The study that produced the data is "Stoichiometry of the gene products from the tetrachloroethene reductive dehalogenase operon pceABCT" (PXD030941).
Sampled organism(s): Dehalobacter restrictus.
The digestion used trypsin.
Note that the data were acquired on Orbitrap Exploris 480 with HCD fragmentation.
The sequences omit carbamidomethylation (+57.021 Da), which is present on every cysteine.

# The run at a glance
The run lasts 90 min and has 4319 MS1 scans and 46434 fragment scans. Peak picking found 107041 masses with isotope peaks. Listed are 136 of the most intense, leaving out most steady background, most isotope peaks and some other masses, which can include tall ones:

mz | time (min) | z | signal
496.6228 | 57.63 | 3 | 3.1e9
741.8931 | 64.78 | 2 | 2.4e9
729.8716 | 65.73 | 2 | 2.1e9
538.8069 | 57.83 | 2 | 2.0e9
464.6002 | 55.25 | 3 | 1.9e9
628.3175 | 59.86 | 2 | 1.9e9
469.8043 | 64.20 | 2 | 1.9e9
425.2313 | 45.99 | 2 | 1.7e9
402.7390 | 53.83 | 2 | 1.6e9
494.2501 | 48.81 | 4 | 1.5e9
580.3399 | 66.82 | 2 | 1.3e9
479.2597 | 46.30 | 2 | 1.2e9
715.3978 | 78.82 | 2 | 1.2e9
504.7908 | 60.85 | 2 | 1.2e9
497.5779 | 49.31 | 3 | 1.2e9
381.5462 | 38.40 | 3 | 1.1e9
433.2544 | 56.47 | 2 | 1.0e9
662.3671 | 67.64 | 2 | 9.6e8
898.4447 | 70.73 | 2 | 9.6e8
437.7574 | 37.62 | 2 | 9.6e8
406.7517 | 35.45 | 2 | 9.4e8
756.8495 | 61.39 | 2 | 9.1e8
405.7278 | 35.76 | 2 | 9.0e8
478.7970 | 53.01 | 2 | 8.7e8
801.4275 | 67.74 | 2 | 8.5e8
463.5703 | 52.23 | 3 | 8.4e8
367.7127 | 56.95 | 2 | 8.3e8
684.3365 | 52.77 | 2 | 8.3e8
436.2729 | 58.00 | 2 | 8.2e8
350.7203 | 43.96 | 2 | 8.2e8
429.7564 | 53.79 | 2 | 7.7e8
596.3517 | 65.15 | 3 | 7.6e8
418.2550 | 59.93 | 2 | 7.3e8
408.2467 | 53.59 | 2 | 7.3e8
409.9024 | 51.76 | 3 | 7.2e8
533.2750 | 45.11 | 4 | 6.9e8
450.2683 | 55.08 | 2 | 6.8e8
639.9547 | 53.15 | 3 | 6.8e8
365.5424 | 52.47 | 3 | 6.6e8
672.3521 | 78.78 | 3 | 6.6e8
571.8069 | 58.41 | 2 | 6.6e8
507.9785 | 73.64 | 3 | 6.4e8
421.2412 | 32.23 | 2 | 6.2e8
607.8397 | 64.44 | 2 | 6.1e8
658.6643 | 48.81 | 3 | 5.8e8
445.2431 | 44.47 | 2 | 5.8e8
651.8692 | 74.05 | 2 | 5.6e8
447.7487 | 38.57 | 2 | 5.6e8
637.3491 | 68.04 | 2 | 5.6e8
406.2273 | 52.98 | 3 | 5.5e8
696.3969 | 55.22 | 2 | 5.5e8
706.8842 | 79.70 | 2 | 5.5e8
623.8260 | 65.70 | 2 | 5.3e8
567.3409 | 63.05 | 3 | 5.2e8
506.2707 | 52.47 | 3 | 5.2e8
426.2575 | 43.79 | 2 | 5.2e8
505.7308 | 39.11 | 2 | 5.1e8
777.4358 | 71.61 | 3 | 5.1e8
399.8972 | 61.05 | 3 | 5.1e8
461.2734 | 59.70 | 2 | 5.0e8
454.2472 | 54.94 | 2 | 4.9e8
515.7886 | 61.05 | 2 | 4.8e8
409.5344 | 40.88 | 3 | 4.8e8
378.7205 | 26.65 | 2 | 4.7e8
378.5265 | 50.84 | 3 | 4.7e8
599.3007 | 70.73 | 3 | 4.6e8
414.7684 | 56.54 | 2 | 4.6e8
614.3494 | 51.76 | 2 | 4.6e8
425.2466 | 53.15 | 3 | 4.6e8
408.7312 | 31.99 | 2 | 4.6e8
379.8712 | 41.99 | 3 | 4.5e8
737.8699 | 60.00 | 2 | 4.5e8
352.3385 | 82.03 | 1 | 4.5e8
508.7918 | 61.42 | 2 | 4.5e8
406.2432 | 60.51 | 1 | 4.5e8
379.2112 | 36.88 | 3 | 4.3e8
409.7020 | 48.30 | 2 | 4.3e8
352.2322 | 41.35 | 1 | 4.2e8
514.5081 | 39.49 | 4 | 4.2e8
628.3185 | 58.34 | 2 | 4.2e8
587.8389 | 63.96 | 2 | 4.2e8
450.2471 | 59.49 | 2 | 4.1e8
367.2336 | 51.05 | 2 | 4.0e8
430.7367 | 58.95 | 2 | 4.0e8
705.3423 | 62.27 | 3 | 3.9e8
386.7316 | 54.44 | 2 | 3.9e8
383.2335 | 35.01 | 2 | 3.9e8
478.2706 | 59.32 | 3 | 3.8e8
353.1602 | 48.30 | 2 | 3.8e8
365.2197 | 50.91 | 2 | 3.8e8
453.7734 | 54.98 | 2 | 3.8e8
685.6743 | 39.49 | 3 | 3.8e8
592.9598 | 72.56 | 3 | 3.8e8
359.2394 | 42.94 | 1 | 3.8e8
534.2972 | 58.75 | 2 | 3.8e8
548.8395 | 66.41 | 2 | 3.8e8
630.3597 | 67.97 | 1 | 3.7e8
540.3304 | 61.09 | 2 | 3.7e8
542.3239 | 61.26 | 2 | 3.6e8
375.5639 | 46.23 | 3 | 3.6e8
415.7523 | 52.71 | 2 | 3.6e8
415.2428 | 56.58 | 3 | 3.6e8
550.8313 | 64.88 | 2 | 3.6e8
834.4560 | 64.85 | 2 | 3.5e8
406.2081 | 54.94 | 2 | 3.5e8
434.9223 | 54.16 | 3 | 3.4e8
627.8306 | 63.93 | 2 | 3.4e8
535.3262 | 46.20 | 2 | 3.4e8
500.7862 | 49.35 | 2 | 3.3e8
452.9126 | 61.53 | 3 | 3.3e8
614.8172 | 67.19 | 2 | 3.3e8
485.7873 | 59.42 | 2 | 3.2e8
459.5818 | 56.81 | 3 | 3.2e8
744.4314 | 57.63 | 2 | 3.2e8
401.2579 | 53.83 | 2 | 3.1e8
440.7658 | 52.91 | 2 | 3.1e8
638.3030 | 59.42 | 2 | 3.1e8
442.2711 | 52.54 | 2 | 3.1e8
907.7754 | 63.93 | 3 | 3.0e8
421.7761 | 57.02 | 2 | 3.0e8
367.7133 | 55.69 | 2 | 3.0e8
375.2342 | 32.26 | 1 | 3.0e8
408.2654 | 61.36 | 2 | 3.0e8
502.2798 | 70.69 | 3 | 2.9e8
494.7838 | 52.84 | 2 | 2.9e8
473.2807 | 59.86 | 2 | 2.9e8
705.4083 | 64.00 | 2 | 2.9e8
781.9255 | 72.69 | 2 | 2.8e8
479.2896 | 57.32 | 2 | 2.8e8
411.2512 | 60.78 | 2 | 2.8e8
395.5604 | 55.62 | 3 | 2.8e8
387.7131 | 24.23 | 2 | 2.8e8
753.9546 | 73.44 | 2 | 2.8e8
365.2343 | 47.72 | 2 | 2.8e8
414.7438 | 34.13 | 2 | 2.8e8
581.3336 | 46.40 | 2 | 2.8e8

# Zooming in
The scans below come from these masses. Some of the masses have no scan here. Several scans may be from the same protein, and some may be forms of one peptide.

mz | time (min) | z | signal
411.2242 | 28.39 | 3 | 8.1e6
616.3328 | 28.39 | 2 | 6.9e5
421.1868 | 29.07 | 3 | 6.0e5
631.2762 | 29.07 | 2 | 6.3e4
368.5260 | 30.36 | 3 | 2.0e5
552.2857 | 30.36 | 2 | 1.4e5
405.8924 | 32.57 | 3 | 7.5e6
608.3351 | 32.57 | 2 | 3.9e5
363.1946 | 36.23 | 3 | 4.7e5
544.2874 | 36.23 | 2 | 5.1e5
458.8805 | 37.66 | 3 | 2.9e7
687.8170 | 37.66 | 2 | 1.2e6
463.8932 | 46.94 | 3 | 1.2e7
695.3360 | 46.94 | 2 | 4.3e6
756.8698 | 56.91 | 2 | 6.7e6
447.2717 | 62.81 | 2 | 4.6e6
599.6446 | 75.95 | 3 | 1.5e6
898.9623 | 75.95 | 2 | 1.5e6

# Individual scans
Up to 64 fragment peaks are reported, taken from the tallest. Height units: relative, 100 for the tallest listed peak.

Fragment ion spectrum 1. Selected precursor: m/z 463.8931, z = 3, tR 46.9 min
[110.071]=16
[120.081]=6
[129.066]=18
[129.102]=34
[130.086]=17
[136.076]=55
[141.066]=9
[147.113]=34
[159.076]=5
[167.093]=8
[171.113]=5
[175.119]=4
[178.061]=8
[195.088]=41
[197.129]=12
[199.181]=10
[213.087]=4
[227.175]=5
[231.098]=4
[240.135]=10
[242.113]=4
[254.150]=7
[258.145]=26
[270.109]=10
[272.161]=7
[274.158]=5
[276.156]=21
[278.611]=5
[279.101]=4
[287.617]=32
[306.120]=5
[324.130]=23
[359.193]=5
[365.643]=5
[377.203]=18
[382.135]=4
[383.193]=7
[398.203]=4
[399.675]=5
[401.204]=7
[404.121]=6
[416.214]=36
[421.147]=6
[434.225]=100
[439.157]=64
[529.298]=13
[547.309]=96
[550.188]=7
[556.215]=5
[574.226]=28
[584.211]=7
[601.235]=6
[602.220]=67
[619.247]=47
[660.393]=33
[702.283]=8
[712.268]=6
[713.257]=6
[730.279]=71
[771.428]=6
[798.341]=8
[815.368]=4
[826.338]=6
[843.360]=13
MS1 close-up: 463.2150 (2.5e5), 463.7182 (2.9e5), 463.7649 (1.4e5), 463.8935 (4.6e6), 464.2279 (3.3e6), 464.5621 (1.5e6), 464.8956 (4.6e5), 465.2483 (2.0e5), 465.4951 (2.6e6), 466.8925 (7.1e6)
Peak assignments:
147.113	y1
276.156	y2
377.203	y3
434.225	y4
547.309	y5
274.158	y5²⁺
660.393	y6
195.088	b2
324.130	b3
439.157	b4
602.220	b5
730.279	b6
365.643	b6²⁺
843.360	b7
129.102	y1-H2O
130.086	y1-NH3
258.145	y2-H2O
359.193	y3-H2O
416.214	y4-H2O
529.298	y5-H2O
771.428	y7-NH3
306.120	b3-H2O
421.147	b4-H2O
584.211	b5-H2O
712.268	b6-H2O
713.257	b6-NH3
826.338	b7-NH3
167.093	a2
574.226	a5
702.283	a6
815.368	a7
141.066	internal-GT-H2O
159.076	internal-GT
171.113	internal-LG
199.181	internal-IL-CO
213.087	internal-TE-H2O
227.175	internal-IL
231.098	internal-TE
254.150	internal-LGT-H2O
272.161	internal-LGT
382.135	internal-HED
401.204	internal-LGTE
110.071	Imm-H
136.076	Imm-Y
Proposed sequence: GHEDYQILGTEK (confidence 99%)

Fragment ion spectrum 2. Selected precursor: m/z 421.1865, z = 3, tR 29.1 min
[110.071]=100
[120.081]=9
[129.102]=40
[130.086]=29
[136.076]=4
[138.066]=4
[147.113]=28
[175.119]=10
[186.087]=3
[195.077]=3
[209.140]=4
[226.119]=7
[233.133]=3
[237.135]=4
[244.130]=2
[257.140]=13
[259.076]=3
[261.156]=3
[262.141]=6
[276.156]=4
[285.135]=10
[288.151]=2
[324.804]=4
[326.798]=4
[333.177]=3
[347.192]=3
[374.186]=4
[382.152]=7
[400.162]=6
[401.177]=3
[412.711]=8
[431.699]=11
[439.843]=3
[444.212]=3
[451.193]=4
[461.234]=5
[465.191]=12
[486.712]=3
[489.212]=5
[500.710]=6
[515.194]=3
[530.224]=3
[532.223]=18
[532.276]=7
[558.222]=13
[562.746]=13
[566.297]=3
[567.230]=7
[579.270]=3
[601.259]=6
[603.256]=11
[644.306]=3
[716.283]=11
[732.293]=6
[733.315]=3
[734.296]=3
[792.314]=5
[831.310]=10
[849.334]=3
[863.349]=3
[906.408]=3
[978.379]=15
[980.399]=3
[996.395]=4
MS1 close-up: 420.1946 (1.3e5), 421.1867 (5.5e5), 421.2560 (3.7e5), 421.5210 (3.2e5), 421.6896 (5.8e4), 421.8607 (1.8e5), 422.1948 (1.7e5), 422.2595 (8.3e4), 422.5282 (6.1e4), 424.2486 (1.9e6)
Peak assignments:
147.113	y1
262.141	y2
333.177	y3
374.186	y6²⁺
431.699	y7²⁺
489.212	y8²⁺
562.746	y9²⁺
285.135	b2
400.162	b3
515.194	b4
465.191	b7²⁺
500.710	b8²⁺
558.222	b9²⁺
129.102	y1-H2O
130.086	y1-NH3
244.130	y2-H2O
444.212	y4-H2O
382.152	b3-H2O
257.140	a2
401.177	internal-DRE
530.224	internal-DREE
110.071	Imm-H
120.081	Imm-F
Proposed sequence: HFDDREEADK (confidence 99%)

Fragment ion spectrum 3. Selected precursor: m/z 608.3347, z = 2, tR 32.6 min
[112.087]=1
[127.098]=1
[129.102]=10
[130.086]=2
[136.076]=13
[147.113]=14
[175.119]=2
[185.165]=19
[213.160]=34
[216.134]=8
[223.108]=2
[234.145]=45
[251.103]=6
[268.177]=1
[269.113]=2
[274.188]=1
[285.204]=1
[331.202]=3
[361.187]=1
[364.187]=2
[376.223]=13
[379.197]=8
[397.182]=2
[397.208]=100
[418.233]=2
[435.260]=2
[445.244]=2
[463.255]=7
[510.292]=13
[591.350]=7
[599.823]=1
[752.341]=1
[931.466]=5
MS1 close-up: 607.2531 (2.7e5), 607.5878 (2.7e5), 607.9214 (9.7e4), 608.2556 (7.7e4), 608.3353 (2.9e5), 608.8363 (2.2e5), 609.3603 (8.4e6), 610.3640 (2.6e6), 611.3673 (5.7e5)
Peak assignments: none made
Proposed sequence: unidentified

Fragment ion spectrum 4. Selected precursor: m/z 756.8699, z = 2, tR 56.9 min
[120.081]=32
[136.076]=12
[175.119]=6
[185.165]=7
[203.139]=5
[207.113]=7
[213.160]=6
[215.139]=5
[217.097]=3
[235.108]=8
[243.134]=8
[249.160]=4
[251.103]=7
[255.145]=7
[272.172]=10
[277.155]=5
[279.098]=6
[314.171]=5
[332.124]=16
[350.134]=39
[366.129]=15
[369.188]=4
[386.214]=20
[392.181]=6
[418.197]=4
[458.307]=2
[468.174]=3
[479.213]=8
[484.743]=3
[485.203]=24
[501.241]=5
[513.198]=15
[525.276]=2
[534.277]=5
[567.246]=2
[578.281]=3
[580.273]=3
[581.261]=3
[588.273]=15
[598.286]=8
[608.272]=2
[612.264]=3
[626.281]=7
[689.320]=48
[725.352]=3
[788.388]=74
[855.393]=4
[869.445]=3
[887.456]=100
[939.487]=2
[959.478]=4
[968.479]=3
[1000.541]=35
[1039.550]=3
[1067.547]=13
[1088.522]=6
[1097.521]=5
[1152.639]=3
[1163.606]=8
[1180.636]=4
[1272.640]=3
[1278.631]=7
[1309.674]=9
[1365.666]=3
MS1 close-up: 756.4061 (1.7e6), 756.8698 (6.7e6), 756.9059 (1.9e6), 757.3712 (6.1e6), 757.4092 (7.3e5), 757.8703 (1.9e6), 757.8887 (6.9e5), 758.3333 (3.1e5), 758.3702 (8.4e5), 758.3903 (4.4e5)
Peak assignments:
175.119	y1
272.172	y2
386.214	y3
501.241	y4
588.273	y5
689.320	y6
788.388	y7
887.456	y8
1000.541	y9
1163.606	y10
1278.631	y11
1365.666	y12
235.108	b2
350.134	b3
513.198	b4
626.281	b5
725.352	b6
255.145	y2-NH3
369.188	y3-NH3
869.445	y8-H2O
217.097	b2-H2O
332.124	b3-H2O
608.272	b5-H2O
207.113	a2
485.203	a4
598.286	a5
185.165	internal-IV-CO
213.160	internal-IV
249.160	internal-YI-CO
251.103	internal-DY-CO
277.155	internal-YI
279.098	internal-DY
366.129	internal-SDY
392.181	internal-DYI
479.213	internal-SDYI
120.081	Imm-F
136.076	Imm-Y
Proposed sequence: FSDYIVVTSDNPR (confidence 99%)

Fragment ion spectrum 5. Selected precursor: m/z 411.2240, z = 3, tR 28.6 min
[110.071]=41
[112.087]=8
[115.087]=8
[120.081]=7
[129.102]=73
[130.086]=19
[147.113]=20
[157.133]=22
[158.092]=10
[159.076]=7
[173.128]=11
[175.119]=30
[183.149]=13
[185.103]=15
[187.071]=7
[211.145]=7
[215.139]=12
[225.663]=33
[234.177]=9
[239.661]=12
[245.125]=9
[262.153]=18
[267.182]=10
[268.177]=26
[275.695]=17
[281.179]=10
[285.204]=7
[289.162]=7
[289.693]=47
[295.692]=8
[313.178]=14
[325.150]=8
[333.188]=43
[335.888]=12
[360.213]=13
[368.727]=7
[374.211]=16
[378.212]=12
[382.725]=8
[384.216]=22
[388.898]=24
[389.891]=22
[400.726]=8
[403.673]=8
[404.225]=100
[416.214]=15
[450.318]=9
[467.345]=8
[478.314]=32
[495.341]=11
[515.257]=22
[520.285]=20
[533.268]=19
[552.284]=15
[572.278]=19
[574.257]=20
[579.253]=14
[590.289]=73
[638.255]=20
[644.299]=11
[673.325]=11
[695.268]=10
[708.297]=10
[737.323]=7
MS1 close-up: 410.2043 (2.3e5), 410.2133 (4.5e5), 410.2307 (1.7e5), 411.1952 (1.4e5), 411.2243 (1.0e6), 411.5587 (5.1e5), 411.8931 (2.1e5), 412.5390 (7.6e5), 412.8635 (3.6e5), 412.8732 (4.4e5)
Peak assignments:
175.119	y1
262.153	y2
333.188	y3
404.225	y4
533.268	y5
590.289	y6
737.323	y7
552.284	y10²⁺
285.204	b2
495.341	b4
158.092	y1-NH3
245.125	y2-NH3
515.257	y5-H2O
572.278	y6-H2O
673.325	y7-CH4SO
520.285	y10-CH4SO²⁺
268.177	b2-NH3
478.314	b4-NH3
239.661	b4-NH3²⁺
313.178	b5-NH3²⁺
467.345	a4
389.891	parent-CH4SO³⁺
112.087	Imm-R-NH3
Proposed sequence: KRPLM(+15.99)GEAASR (confidence 99%)

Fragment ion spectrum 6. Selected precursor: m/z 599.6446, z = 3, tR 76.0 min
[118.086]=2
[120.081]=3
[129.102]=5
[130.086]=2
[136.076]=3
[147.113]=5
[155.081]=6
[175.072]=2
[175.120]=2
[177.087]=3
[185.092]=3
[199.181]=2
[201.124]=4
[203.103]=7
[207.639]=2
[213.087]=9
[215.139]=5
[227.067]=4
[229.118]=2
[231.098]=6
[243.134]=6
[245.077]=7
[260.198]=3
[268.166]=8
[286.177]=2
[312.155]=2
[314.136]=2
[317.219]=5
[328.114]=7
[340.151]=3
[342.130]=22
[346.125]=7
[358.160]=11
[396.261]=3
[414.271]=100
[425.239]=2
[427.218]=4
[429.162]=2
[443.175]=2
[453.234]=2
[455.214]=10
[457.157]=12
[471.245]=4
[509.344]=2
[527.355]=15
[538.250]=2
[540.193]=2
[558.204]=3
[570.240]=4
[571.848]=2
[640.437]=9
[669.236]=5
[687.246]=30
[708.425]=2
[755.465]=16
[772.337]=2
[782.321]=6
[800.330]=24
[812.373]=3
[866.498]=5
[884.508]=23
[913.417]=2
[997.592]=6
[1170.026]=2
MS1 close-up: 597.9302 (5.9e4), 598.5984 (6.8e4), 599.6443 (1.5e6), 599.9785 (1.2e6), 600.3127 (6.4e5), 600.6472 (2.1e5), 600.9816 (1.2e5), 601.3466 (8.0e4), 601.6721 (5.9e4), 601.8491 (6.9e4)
Peak assignments:
147.113	y1
260.198	y2
317.219	y3
414.271	y4
207.639	y4²⁺
527.355	y5
640.437	y6
755.465	y7
884.508	y8
997.592	y9
231.098	b2
346.125	b3
443.175	b4
558.204	b5
687.246	b6
800.330	b7
913.417	b8
129.102	y1-H2O
130.086	y1-NH3
396.261	y4-H2O
866.498	y8-H2O
213.087	b2-H2O
328.114	b3-H2O
540.193	b5-H2O
669.236	b6-H2O
782.321	b7-H2O
203.103	a2
772.337	a7
155.081	internal-PG
201.124	internal-DI-CO
215.139	internal-EI-CO
227.067	internal-ED-H2O
229.118	internal-DI
243.134	internal-EI
245.077	internal-ED
268.166	internal-IPG
340.151	internal-DEI-H2O
342.130	internal-EDP
358.160	internal-DEI
455.214	internal-PDEI
457.157	internal-EDPD
471.245	internal-DEII
Proposed sequence: TEDPDEIIEDIIPGLK (confidence 99%)

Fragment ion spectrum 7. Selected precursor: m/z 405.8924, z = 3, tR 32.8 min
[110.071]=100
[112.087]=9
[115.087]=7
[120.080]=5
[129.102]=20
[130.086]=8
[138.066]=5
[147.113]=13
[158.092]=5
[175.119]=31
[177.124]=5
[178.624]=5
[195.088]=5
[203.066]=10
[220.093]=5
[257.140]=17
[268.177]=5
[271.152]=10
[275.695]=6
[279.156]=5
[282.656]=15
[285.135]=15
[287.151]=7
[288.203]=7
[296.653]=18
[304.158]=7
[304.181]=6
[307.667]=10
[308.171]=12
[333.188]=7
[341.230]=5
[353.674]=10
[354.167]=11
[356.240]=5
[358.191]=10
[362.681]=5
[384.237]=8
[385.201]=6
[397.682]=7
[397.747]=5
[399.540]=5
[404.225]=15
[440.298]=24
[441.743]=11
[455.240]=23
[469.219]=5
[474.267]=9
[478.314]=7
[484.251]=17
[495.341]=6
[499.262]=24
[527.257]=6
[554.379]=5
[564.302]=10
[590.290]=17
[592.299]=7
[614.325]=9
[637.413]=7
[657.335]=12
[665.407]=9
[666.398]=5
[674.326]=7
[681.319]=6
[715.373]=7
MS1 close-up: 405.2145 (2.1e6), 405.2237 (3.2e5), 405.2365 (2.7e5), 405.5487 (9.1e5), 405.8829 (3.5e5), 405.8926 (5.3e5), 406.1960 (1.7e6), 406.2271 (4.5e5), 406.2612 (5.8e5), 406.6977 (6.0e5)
Relative to scan 5, the neutral mass is about 15.99 Da lighter. Shared peaks include that scan's b4, y1, y3, y4 and y6.
Peak assignments:
175.119	y1
333.188	y3
404.225	y4
590.290	y6
495.341	b4
158.092	y1-NH3
268.177	b2-NH3
478.314	b4-NH3
112.087	Imm-R-NH3
Proposed sequence: KRPLMGEAASR (confidence 90%)
Another precursor seems to contribute: HFLGHNS, 2+, precursor 406.20. Ions: y2 220.093, b2 285.135, b4 455.240, y5 527.257, b5 592.299, y6 674.326

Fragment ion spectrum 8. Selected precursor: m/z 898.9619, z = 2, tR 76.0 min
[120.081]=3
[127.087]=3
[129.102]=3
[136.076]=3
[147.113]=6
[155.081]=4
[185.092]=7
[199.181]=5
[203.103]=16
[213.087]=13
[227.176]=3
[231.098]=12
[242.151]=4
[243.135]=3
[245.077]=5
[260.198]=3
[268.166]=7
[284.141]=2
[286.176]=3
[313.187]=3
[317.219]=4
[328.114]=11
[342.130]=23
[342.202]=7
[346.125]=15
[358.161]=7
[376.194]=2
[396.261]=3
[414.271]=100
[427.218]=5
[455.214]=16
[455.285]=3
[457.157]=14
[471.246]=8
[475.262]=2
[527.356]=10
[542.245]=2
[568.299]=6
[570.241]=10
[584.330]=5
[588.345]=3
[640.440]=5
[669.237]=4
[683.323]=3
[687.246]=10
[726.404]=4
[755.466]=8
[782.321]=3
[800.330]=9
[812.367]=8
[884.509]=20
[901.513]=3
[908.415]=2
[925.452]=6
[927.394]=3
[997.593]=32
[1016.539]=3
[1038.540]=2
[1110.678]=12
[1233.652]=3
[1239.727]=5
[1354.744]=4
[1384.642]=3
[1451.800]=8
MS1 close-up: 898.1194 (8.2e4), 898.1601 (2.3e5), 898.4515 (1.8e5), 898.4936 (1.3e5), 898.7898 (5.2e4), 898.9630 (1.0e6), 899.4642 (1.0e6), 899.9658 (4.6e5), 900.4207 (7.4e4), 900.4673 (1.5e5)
The same neutral mass as scan 6, in a different charge state and at about the same time. Shared peaks include that scan's y2, y3, y4, y5, y6, y7, y8 and y9.
Peak assignments:
147.113	y1
260.198	y2
317.219	y3
414.271	y4
527.356	y5
640.440	y6
755.466	y7
884.509	y8
997.593	y9
1110.678	y10
1239.727	y11
1354.744	y12
1451.800	y13
726.404	y13²⁺
231.098	b2
346.125	b3
687.246	b6
800.330	b7
129.102	y1-H2O
396.261	y4-H2O
213.087	b2-H2O
328.114	b3-H2O
669.237	b6-H2O
782.321	b7-H2O
203.103	a2
127.087	internal-PG-CO
155.081	internal-PG
199.181	internal-II-CO
227.176	internal-II
243.135	internal-EI
245.077	internal-ED
268.166	internal-IPG
342.130	internal-EDP
342.202	internal-DII
358.161	internal-DEI
455.214	internal-PDEI
457.157	internal-EDPD
471.246	internal-DEII
568.299	internal-PDEII
Proposed sequence: TEDPDEIIEDIIPGLK (confidence 99%)

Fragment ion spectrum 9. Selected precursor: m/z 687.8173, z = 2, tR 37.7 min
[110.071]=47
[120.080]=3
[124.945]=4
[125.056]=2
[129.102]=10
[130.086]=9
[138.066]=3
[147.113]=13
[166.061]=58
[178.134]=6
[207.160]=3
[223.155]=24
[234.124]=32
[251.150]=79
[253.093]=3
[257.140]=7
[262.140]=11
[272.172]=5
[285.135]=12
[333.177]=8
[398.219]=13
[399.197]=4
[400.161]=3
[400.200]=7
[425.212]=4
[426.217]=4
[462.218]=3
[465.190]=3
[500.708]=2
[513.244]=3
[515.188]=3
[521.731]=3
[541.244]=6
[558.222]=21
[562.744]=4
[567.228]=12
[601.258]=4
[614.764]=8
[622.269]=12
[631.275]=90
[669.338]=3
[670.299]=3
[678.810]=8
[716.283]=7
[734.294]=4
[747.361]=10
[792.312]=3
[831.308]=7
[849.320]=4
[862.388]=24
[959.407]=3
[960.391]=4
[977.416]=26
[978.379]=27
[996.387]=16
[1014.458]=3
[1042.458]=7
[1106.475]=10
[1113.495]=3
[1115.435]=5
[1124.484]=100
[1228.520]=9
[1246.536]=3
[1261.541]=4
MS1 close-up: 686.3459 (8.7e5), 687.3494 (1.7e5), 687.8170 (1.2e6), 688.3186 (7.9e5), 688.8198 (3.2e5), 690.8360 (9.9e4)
Compared with scan 2, the neutral mass is about 113.08 Da heavier. Recurring here: that scan's y1, y2, y3 and y9²⁺. Shifted by that mass, divided by the ion's charge: that scan's b2 to 398.219 (b3 here), b3 to 513.244 (b4 here), b7²⁺ to 521.731 (b8²⁺ here), b9²⁺ to 614.764 (b10²⁺ here).
Peak assignments:
147.113	y1
262.140	y2
333.177	y3
462.218	y4
747.361	y6
862.388	y7
977.416	y8
1124.484	y9
562.744	y9²⁺
1261.541	y10
631.275	y10²⁺
251.150	b2
398.219	b3
513.244	b4
1042.458	b8
521.731	b8²⁺
1113.495	b9
1228.520	b10
614.764	b10²⁺
129.102	y1-H2O
130.086	y1-NH3
959.407	y8-H2O
960.391	y8-NH3
1106.475	y9-H2O
622.269	y10-H2O²⁺
223.155	a2
1014.458	a8
678.810	parent-H2O²⁺
257.140	internal-HF-CO
285.135	internal-HF
400.161	internal-HFD
515.188	internal-HFDD
110.071	Imm-H
120.080	Imm-F
Proposed sequence: IHFDDREEADK (confidence 99%)

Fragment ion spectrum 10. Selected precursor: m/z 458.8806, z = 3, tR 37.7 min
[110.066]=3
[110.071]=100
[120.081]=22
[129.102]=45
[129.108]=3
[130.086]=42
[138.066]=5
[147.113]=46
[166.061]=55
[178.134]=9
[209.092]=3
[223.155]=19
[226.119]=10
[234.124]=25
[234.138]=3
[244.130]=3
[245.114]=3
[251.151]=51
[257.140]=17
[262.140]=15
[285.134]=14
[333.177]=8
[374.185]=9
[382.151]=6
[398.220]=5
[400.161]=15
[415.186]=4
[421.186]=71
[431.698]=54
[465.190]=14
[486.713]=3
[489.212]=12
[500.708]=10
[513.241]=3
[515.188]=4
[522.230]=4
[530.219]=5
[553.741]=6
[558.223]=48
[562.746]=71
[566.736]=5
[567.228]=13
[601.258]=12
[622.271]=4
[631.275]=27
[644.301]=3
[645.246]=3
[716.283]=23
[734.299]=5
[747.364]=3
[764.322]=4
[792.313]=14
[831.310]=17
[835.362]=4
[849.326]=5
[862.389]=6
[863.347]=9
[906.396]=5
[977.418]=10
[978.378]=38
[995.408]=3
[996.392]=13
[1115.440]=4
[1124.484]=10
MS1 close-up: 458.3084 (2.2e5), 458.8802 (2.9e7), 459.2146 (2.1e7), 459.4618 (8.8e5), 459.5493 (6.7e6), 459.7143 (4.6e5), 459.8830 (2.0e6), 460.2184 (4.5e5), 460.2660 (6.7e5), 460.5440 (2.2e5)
Same neutral mass as scan 9, at another charge and at about the same time. Shared peaks include that scan's y2, y3, y6, y7, y8, y9, y9²⁺ and y10²⁺.
Peak assignments:
147.113	y1
262.140	y2
333.177	y3
747.364	y6
374.185	y6²⁺
862.389	y7
431.698	y7²⁺
977.418	y8
489.212	y8²⁺
1124.484	y9
562.746	y9²⁺
631.275	y10²⁺
421.186	y10³⁺
251.151	b2
398.220	b3
513.241	b4
129.102	y1-H2O
130.086	y1-NH3
244.130	y2-H2O
245.114	y2-NH3
553.741	y9-H2O²⁺
622.271	y10-H2O²⁺
223.155	a2
257.140	internal-HF-CO
285.134	internal-HF
400.161	internal-HFD
515.188	internal-HFDD
530.219	internal-DREE
110.071	Imm-H
120.081	Imm-F
Proposed sequence: IHFDDREEADK (confidence 99%)

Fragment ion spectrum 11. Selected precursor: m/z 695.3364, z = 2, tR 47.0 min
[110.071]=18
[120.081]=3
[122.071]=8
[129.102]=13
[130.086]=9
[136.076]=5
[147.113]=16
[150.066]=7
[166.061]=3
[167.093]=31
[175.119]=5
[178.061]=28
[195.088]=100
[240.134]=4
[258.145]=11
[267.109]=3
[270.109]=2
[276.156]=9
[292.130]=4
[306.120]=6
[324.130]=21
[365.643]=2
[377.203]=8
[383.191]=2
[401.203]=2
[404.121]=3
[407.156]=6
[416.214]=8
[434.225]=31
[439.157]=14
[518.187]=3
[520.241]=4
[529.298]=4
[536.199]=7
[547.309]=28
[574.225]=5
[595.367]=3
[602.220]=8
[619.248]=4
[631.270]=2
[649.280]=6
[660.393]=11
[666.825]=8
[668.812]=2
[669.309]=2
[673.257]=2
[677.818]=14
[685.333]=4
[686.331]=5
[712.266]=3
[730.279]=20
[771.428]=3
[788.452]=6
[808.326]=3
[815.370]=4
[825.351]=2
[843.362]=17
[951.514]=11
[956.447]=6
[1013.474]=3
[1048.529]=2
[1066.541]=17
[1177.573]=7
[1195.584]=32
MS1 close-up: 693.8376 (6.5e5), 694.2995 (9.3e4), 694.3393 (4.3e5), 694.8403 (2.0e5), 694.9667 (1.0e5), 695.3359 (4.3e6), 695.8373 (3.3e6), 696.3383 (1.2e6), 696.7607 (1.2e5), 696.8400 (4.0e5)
Same neutral mass as scan 1, in a different charge state and at about the same time. Shared peaks include scan 1's b6²⁺, b7, y1, y2, y3, y4, y5 and y6.
Peak assignments:
147.113	y1
276.156	y2
377.203	y3
434.225	y4
547.309	y5
660.393	y6
788.452	y7
951.514	y8
1066.541	y9
1195.584	y10
666.825	y11²⁺
195.088	b2
324.130	b3
439.157	b4
602.220	b5
730.279	b6
365.643	b6²⁺
843.362	b7
956.447	b8
1013.474	b9
129.102	y1-H2O
130.086	y1-NH3
258.145	y2-H2O
416.214	y4-H2O
529.298	y5-H2O
771.428	y7-NH3
1048.529	y9-H2O
1177.573	y10-H2O
306.120	b3-H2O
712.266	b6-H2O
825.351	b7-H2O
167.093	a2
574.225	a5
815.370	a7
686.331	parent-H2O²⁺
267.109	internal-HE
292.130	internal-YQ
401.203	internal-LGTE
407.156	internal-DYQ
520.241	internal-DYQI
536.199	internal-EDYQ
110.071	Imm-H
136.076	Imm-Y
Proposed sequence: GHEDYQILGTEK (confidence 99%)

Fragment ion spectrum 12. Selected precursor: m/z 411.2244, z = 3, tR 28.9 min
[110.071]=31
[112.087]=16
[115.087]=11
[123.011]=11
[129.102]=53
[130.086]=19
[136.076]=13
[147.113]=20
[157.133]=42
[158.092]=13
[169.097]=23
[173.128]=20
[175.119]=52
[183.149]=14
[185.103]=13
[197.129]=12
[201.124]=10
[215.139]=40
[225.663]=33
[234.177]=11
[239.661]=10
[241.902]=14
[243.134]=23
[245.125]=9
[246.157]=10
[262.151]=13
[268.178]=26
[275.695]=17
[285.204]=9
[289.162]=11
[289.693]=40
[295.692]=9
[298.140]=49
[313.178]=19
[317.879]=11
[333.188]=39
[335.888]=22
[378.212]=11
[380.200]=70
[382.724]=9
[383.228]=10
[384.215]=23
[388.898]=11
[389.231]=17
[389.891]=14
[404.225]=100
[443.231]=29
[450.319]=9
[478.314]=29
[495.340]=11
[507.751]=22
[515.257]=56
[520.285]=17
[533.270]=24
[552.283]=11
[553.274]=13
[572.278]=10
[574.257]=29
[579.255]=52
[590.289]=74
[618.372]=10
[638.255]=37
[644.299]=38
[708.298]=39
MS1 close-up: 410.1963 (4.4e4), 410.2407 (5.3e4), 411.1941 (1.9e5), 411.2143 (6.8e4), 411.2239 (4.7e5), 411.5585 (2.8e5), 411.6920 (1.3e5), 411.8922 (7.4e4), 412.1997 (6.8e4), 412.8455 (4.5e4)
Same precursor as scan 5 and at about the same time. Recurring here: that scan's b4, y1, y2, y3, y4, y5, y6 and y10²⁺.
Peak assignments:
175.119	y1
262.151	y2
333.188	y3
404.225	y4
533.270	y5
590.289	y6
552.283	y10²⁺
285.204	b2
495.340	b4
158.092	y1-NH3
245.125	y2-NH3
515.257	y5-H2O
572.278	y6-H2O
520.285	y10-CH4SO²⁺
268.178	b2-NH3
478.314	b4-NH3
239.661	b4-NH3²⁺
313.178	b5-NH3²⁺
389.891	parent-CH4SO³⁺
112.087	Imm-R-NH3
Proposed sequence: KRPLM(+15.99)GEAASR (confidence 99%)

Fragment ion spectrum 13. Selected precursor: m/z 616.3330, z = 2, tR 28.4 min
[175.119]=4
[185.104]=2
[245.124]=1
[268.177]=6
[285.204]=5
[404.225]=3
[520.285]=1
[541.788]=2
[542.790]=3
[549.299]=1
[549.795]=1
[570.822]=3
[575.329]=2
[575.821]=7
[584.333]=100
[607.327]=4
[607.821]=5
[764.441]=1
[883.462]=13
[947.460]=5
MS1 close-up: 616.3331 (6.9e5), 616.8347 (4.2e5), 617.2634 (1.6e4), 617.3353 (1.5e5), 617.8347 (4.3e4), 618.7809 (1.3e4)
Same neutral mass as scan 12, at another charge. Recurring here: that scan's b2, y1 and y4.
Peak assignments:
175.119	y1
404.225	y4
947.460	y9
285.204	b2
245.124	y2-NH3
883.462	y9-CH4SO
268.177	b2-NH3
764.441	b7-CH4SO
584.333	parent-CH4SO²⁺
607.327	parent-H2O²⁺
607.821	parent-NH3²⁺
Proposed sequence: KRPLM(+15.99)GEAASR (confidence 90%)

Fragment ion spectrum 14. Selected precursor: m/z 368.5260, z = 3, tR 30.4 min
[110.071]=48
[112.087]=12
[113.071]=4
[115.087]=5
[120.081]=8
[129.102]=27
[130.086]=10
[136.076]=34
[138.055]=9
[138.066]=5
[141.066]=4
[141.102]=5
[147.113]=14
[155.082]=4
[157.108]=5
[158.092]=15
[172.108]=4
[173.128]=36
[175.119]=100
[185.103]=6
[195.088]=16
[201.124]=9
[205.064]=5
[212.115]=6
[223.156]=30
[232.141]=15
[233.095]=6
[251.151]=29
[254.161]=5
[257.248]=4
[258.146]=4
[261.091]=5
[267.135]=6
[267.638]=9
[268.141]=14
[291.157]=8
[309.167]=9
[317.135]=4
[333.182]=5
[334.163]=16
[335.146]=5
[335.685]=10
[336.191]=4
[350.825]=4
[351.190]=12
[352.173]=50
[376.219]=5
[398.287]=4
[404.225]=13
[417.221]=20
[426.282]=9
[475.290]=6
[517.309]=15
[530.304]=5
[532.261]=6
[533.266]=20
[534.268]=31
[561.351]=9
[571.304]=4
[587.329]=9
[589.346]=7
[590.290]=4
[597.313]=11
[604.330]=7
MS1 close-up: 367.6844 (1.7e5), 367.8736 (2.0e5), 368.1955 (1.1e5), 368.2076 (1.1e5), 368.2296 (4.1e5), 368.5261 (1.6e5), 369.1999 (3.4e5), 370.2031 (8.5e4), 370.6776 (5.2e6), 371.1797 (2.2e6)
Relative to scan 5, this peptide measures about 128.09 Da lighter. Shared peaks include that scan's y1, y4, y5 and y6.
Peak assignments:
175.119	y1
404.225	y4
533.266	y5
267.135	y5²⁺
590.290	y6
254.161	b2
571.304	b5
157.108	y1-H2O
158.092	y1-NH3
112.087	Imm-R-NH3
Proposed sequence: RPLM(+15.99)GEAASR (confidence 99%)

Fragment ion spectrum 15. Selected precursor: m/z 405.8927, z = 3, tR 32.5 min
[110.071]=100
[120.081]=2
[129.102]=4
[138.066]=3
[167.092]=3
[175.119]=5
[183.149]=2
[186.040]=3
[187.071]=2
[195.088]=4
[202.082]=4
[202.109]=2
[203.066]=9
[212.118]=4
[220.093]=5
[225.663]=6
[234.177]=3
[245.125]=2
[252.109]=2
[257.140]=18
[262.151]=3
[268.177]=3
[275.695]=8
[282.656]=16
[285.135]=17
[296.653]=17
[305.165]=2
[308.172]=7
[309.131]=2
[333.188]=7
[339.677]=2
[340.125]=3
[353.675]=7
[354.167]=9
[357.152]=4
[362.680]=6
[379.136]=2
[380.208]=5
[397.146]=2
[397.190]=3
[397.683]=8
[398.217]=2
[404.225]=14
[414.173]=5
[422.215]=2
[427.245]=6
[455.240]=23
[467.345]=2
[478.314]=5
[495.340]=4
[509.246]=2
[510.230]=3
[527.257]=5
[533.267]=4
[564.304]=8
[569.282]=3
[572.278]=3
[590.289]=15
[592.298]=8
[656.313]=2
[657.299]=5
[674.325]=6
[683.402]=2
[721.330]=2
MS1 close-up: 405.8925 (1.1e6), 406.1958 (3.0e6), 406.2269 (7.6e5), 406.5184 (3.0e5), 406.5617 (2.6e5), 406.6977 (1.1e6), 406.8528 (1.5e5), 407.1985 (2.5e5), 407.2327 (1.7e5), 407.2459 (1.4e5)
Same precursor as scan 7 and at about the same time. Recurring here: scan 7's b4, y1, y3, y4 and y6.
Peak assignments:
175.119	y1
262.151	y2
333.188	y3
404.225	y4
533.267	y5
590.289	y6
721.330	y7
495.340	b4
683.402	b6
245.125	y2-NH3
572.278	y6-H2O
268.177	b2-NH3
478.314	b4-NH3
398.217	b7-NH3²⁺
467.345	a4
Proposed sequence: KRPLMGEAASR (confidence 99%)
Another precursor seems to contribute: HFLGHNS, 2+, precursor 406.20. Ions: y2 220.093, b2 285.135, y3 357.152, y4 414.173, b4 455.240, y5 527.257, b5 592.298, y6 674.325

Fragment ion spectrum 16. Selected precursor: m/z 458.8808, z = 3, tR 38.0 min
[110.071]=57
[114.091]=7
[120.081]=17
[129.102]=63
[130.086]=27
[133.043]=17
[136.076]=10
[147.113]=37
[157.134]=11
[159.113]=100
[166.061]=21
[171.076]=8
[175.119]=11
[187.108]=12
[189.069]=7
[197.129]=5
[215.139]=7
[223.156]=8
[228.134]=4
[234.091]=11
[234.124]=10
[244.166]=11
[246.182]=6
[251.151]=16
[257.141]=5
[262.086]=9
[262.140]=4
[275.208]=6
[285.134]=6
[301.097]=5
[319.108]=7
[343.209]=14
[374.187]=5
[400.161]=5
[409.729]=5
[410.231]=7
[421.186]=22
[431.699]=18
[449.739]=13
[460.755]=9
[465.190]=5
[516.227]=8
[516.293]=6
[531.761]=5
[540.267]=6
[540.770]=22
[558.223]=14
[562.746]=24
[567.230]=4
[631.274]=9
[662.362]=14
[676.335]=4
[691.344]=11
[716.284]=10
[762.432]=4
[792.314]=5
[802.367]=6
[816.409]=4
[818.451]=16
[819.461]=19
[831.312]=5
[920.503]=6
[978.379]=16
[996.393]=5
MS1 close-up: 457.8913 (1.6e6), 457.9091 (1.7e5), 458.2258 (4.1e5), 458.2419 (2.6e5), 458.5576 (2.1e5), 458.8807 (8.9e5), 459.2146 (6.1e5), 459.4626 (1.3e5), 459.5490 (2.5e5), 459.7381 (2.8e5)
Same neutral mass as scan 9, in a different charge state and at about the same time. Shared peaks include that scan's b2, y1, y2, y9²⁺ and y10²⁺.
Peak assignments:
147.113	y1
262.140	y2
374.187	y6²⁺
431.699	y7²⁺
562.746	y9²⁺
631.274	y10²⁺
421.186	y10³⁺
251.151	b2
129.102	y1-H2O
130.086	y1-NH3
223.156	a2
400.161	internal-HFD
110.071	Imm-H
120.081	Imm-F
Proposed sequence: IHFDDREEADK (confidence 99%)

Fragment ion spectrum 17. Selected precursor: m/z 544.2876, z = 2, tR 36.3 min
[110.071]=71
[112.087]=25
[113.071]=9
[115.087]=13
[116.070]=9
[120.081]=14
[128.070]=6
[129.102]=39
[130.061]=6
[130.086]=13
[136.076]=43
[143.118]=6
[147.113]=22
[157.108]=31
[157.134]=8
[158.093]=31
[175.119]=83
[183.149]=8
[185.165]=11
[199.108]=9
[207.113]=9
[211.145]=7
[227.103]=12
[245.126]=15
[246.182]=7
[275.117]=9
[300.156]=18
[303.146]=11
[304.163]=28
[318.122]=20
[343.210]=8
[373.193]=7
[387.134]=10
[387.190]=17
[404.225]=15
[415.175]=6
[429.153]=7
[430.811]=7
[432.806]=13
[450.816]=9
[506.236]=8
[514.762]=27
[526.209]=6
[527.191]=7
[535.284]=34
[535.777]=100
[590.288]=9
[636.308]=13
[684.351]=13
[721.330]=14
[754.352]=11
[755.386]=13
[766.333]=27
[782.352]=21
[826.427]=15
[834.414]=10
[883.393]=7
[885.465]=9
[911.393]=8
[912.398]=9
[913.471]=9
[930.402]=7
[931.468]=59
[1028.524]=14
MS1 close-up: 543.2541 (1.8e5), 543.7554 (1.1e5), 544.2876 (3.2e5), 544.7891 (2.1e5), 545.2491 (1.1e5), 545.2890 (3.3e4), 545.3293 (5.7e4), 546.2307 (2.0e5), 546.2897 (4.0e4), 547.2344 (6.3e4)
Compared with scan 14, this peptide measures about 16.00 Da lighter. Recurring here: scan 14's y1, y4 and y6.
Peak assignments:
175.119	y1
404.225	y4
590.288	y6
721.330	y7
834.414	y8
931.468	y9
684.351	b6
755.386	b7
826.427	b8
157.108	y1-H2O
158.093	y1-NH3
245.126	y2-NH3
535.284	parent-H2O²⁺
535.777	parent-NH3²⁺
112.087	Imm-R-NH3
Proposed sequence: RPLMGEAASR (confidence 99%)
Another precursor seems to contribute: YRGEFEER, 2+, precursor 543.25. Ions: y2 304.163, b4 506.236, y6 766.333, b6 782.352, b7 911.393

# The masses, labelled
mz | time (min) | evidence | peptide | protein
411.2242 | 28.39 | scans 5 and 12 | KRPLM(+15.99)GEAASR | murE
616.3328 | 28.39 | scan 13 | KRPLM(+15.99)GEAASR | murE
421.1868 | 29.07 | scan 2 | HFDDREEADK | murE
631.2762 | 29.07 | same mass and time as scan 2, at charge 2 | HFDDREEADK | murE
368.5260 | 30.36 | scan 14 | RPLM(+15.99)GEAASR | murE
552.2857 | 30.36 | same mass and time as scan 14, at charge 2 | RPLM(+15.99)GEAASR | murE
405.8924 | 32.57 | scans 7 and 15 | KRPLMGEAASR | murE
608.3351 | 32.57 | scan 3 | no label | -
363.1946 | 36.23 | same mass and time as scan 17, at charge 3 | RPLMGEAASR | murE
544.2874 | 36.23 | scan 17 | RPLMGEAASR | murE
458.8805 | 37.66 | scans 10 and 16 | IHFDDREEADK | murE
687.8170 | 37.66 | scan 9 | IHFDDREEADK | murE
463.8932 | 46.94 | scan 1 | GHEDYQILGTEK | murE
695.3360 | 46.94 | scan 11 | GHEDYQILGTEK | murE
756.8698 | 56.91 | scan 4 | FSDYIVVTSDNPR | murE
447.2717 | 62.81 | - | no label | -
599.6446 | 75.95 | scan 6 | TEDPDEIIEDIIPGLK | murE
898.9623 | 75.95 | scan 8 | TEDPDEIIEDIIPGLK | murE

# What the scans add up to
- Scans 1, 2, 4, 5, 6, 7, 8, 9, 10, 11, 12, 13, 14, 15, 16 and 17: 7 peptides of UDP-N-acetylmuramoyl-L-alanyl-D-glutamate--2,6-diaminopimelate ligase (murE, A0A857DM54). These scans cover residues 389-428 and 461-483 of its 492 residues.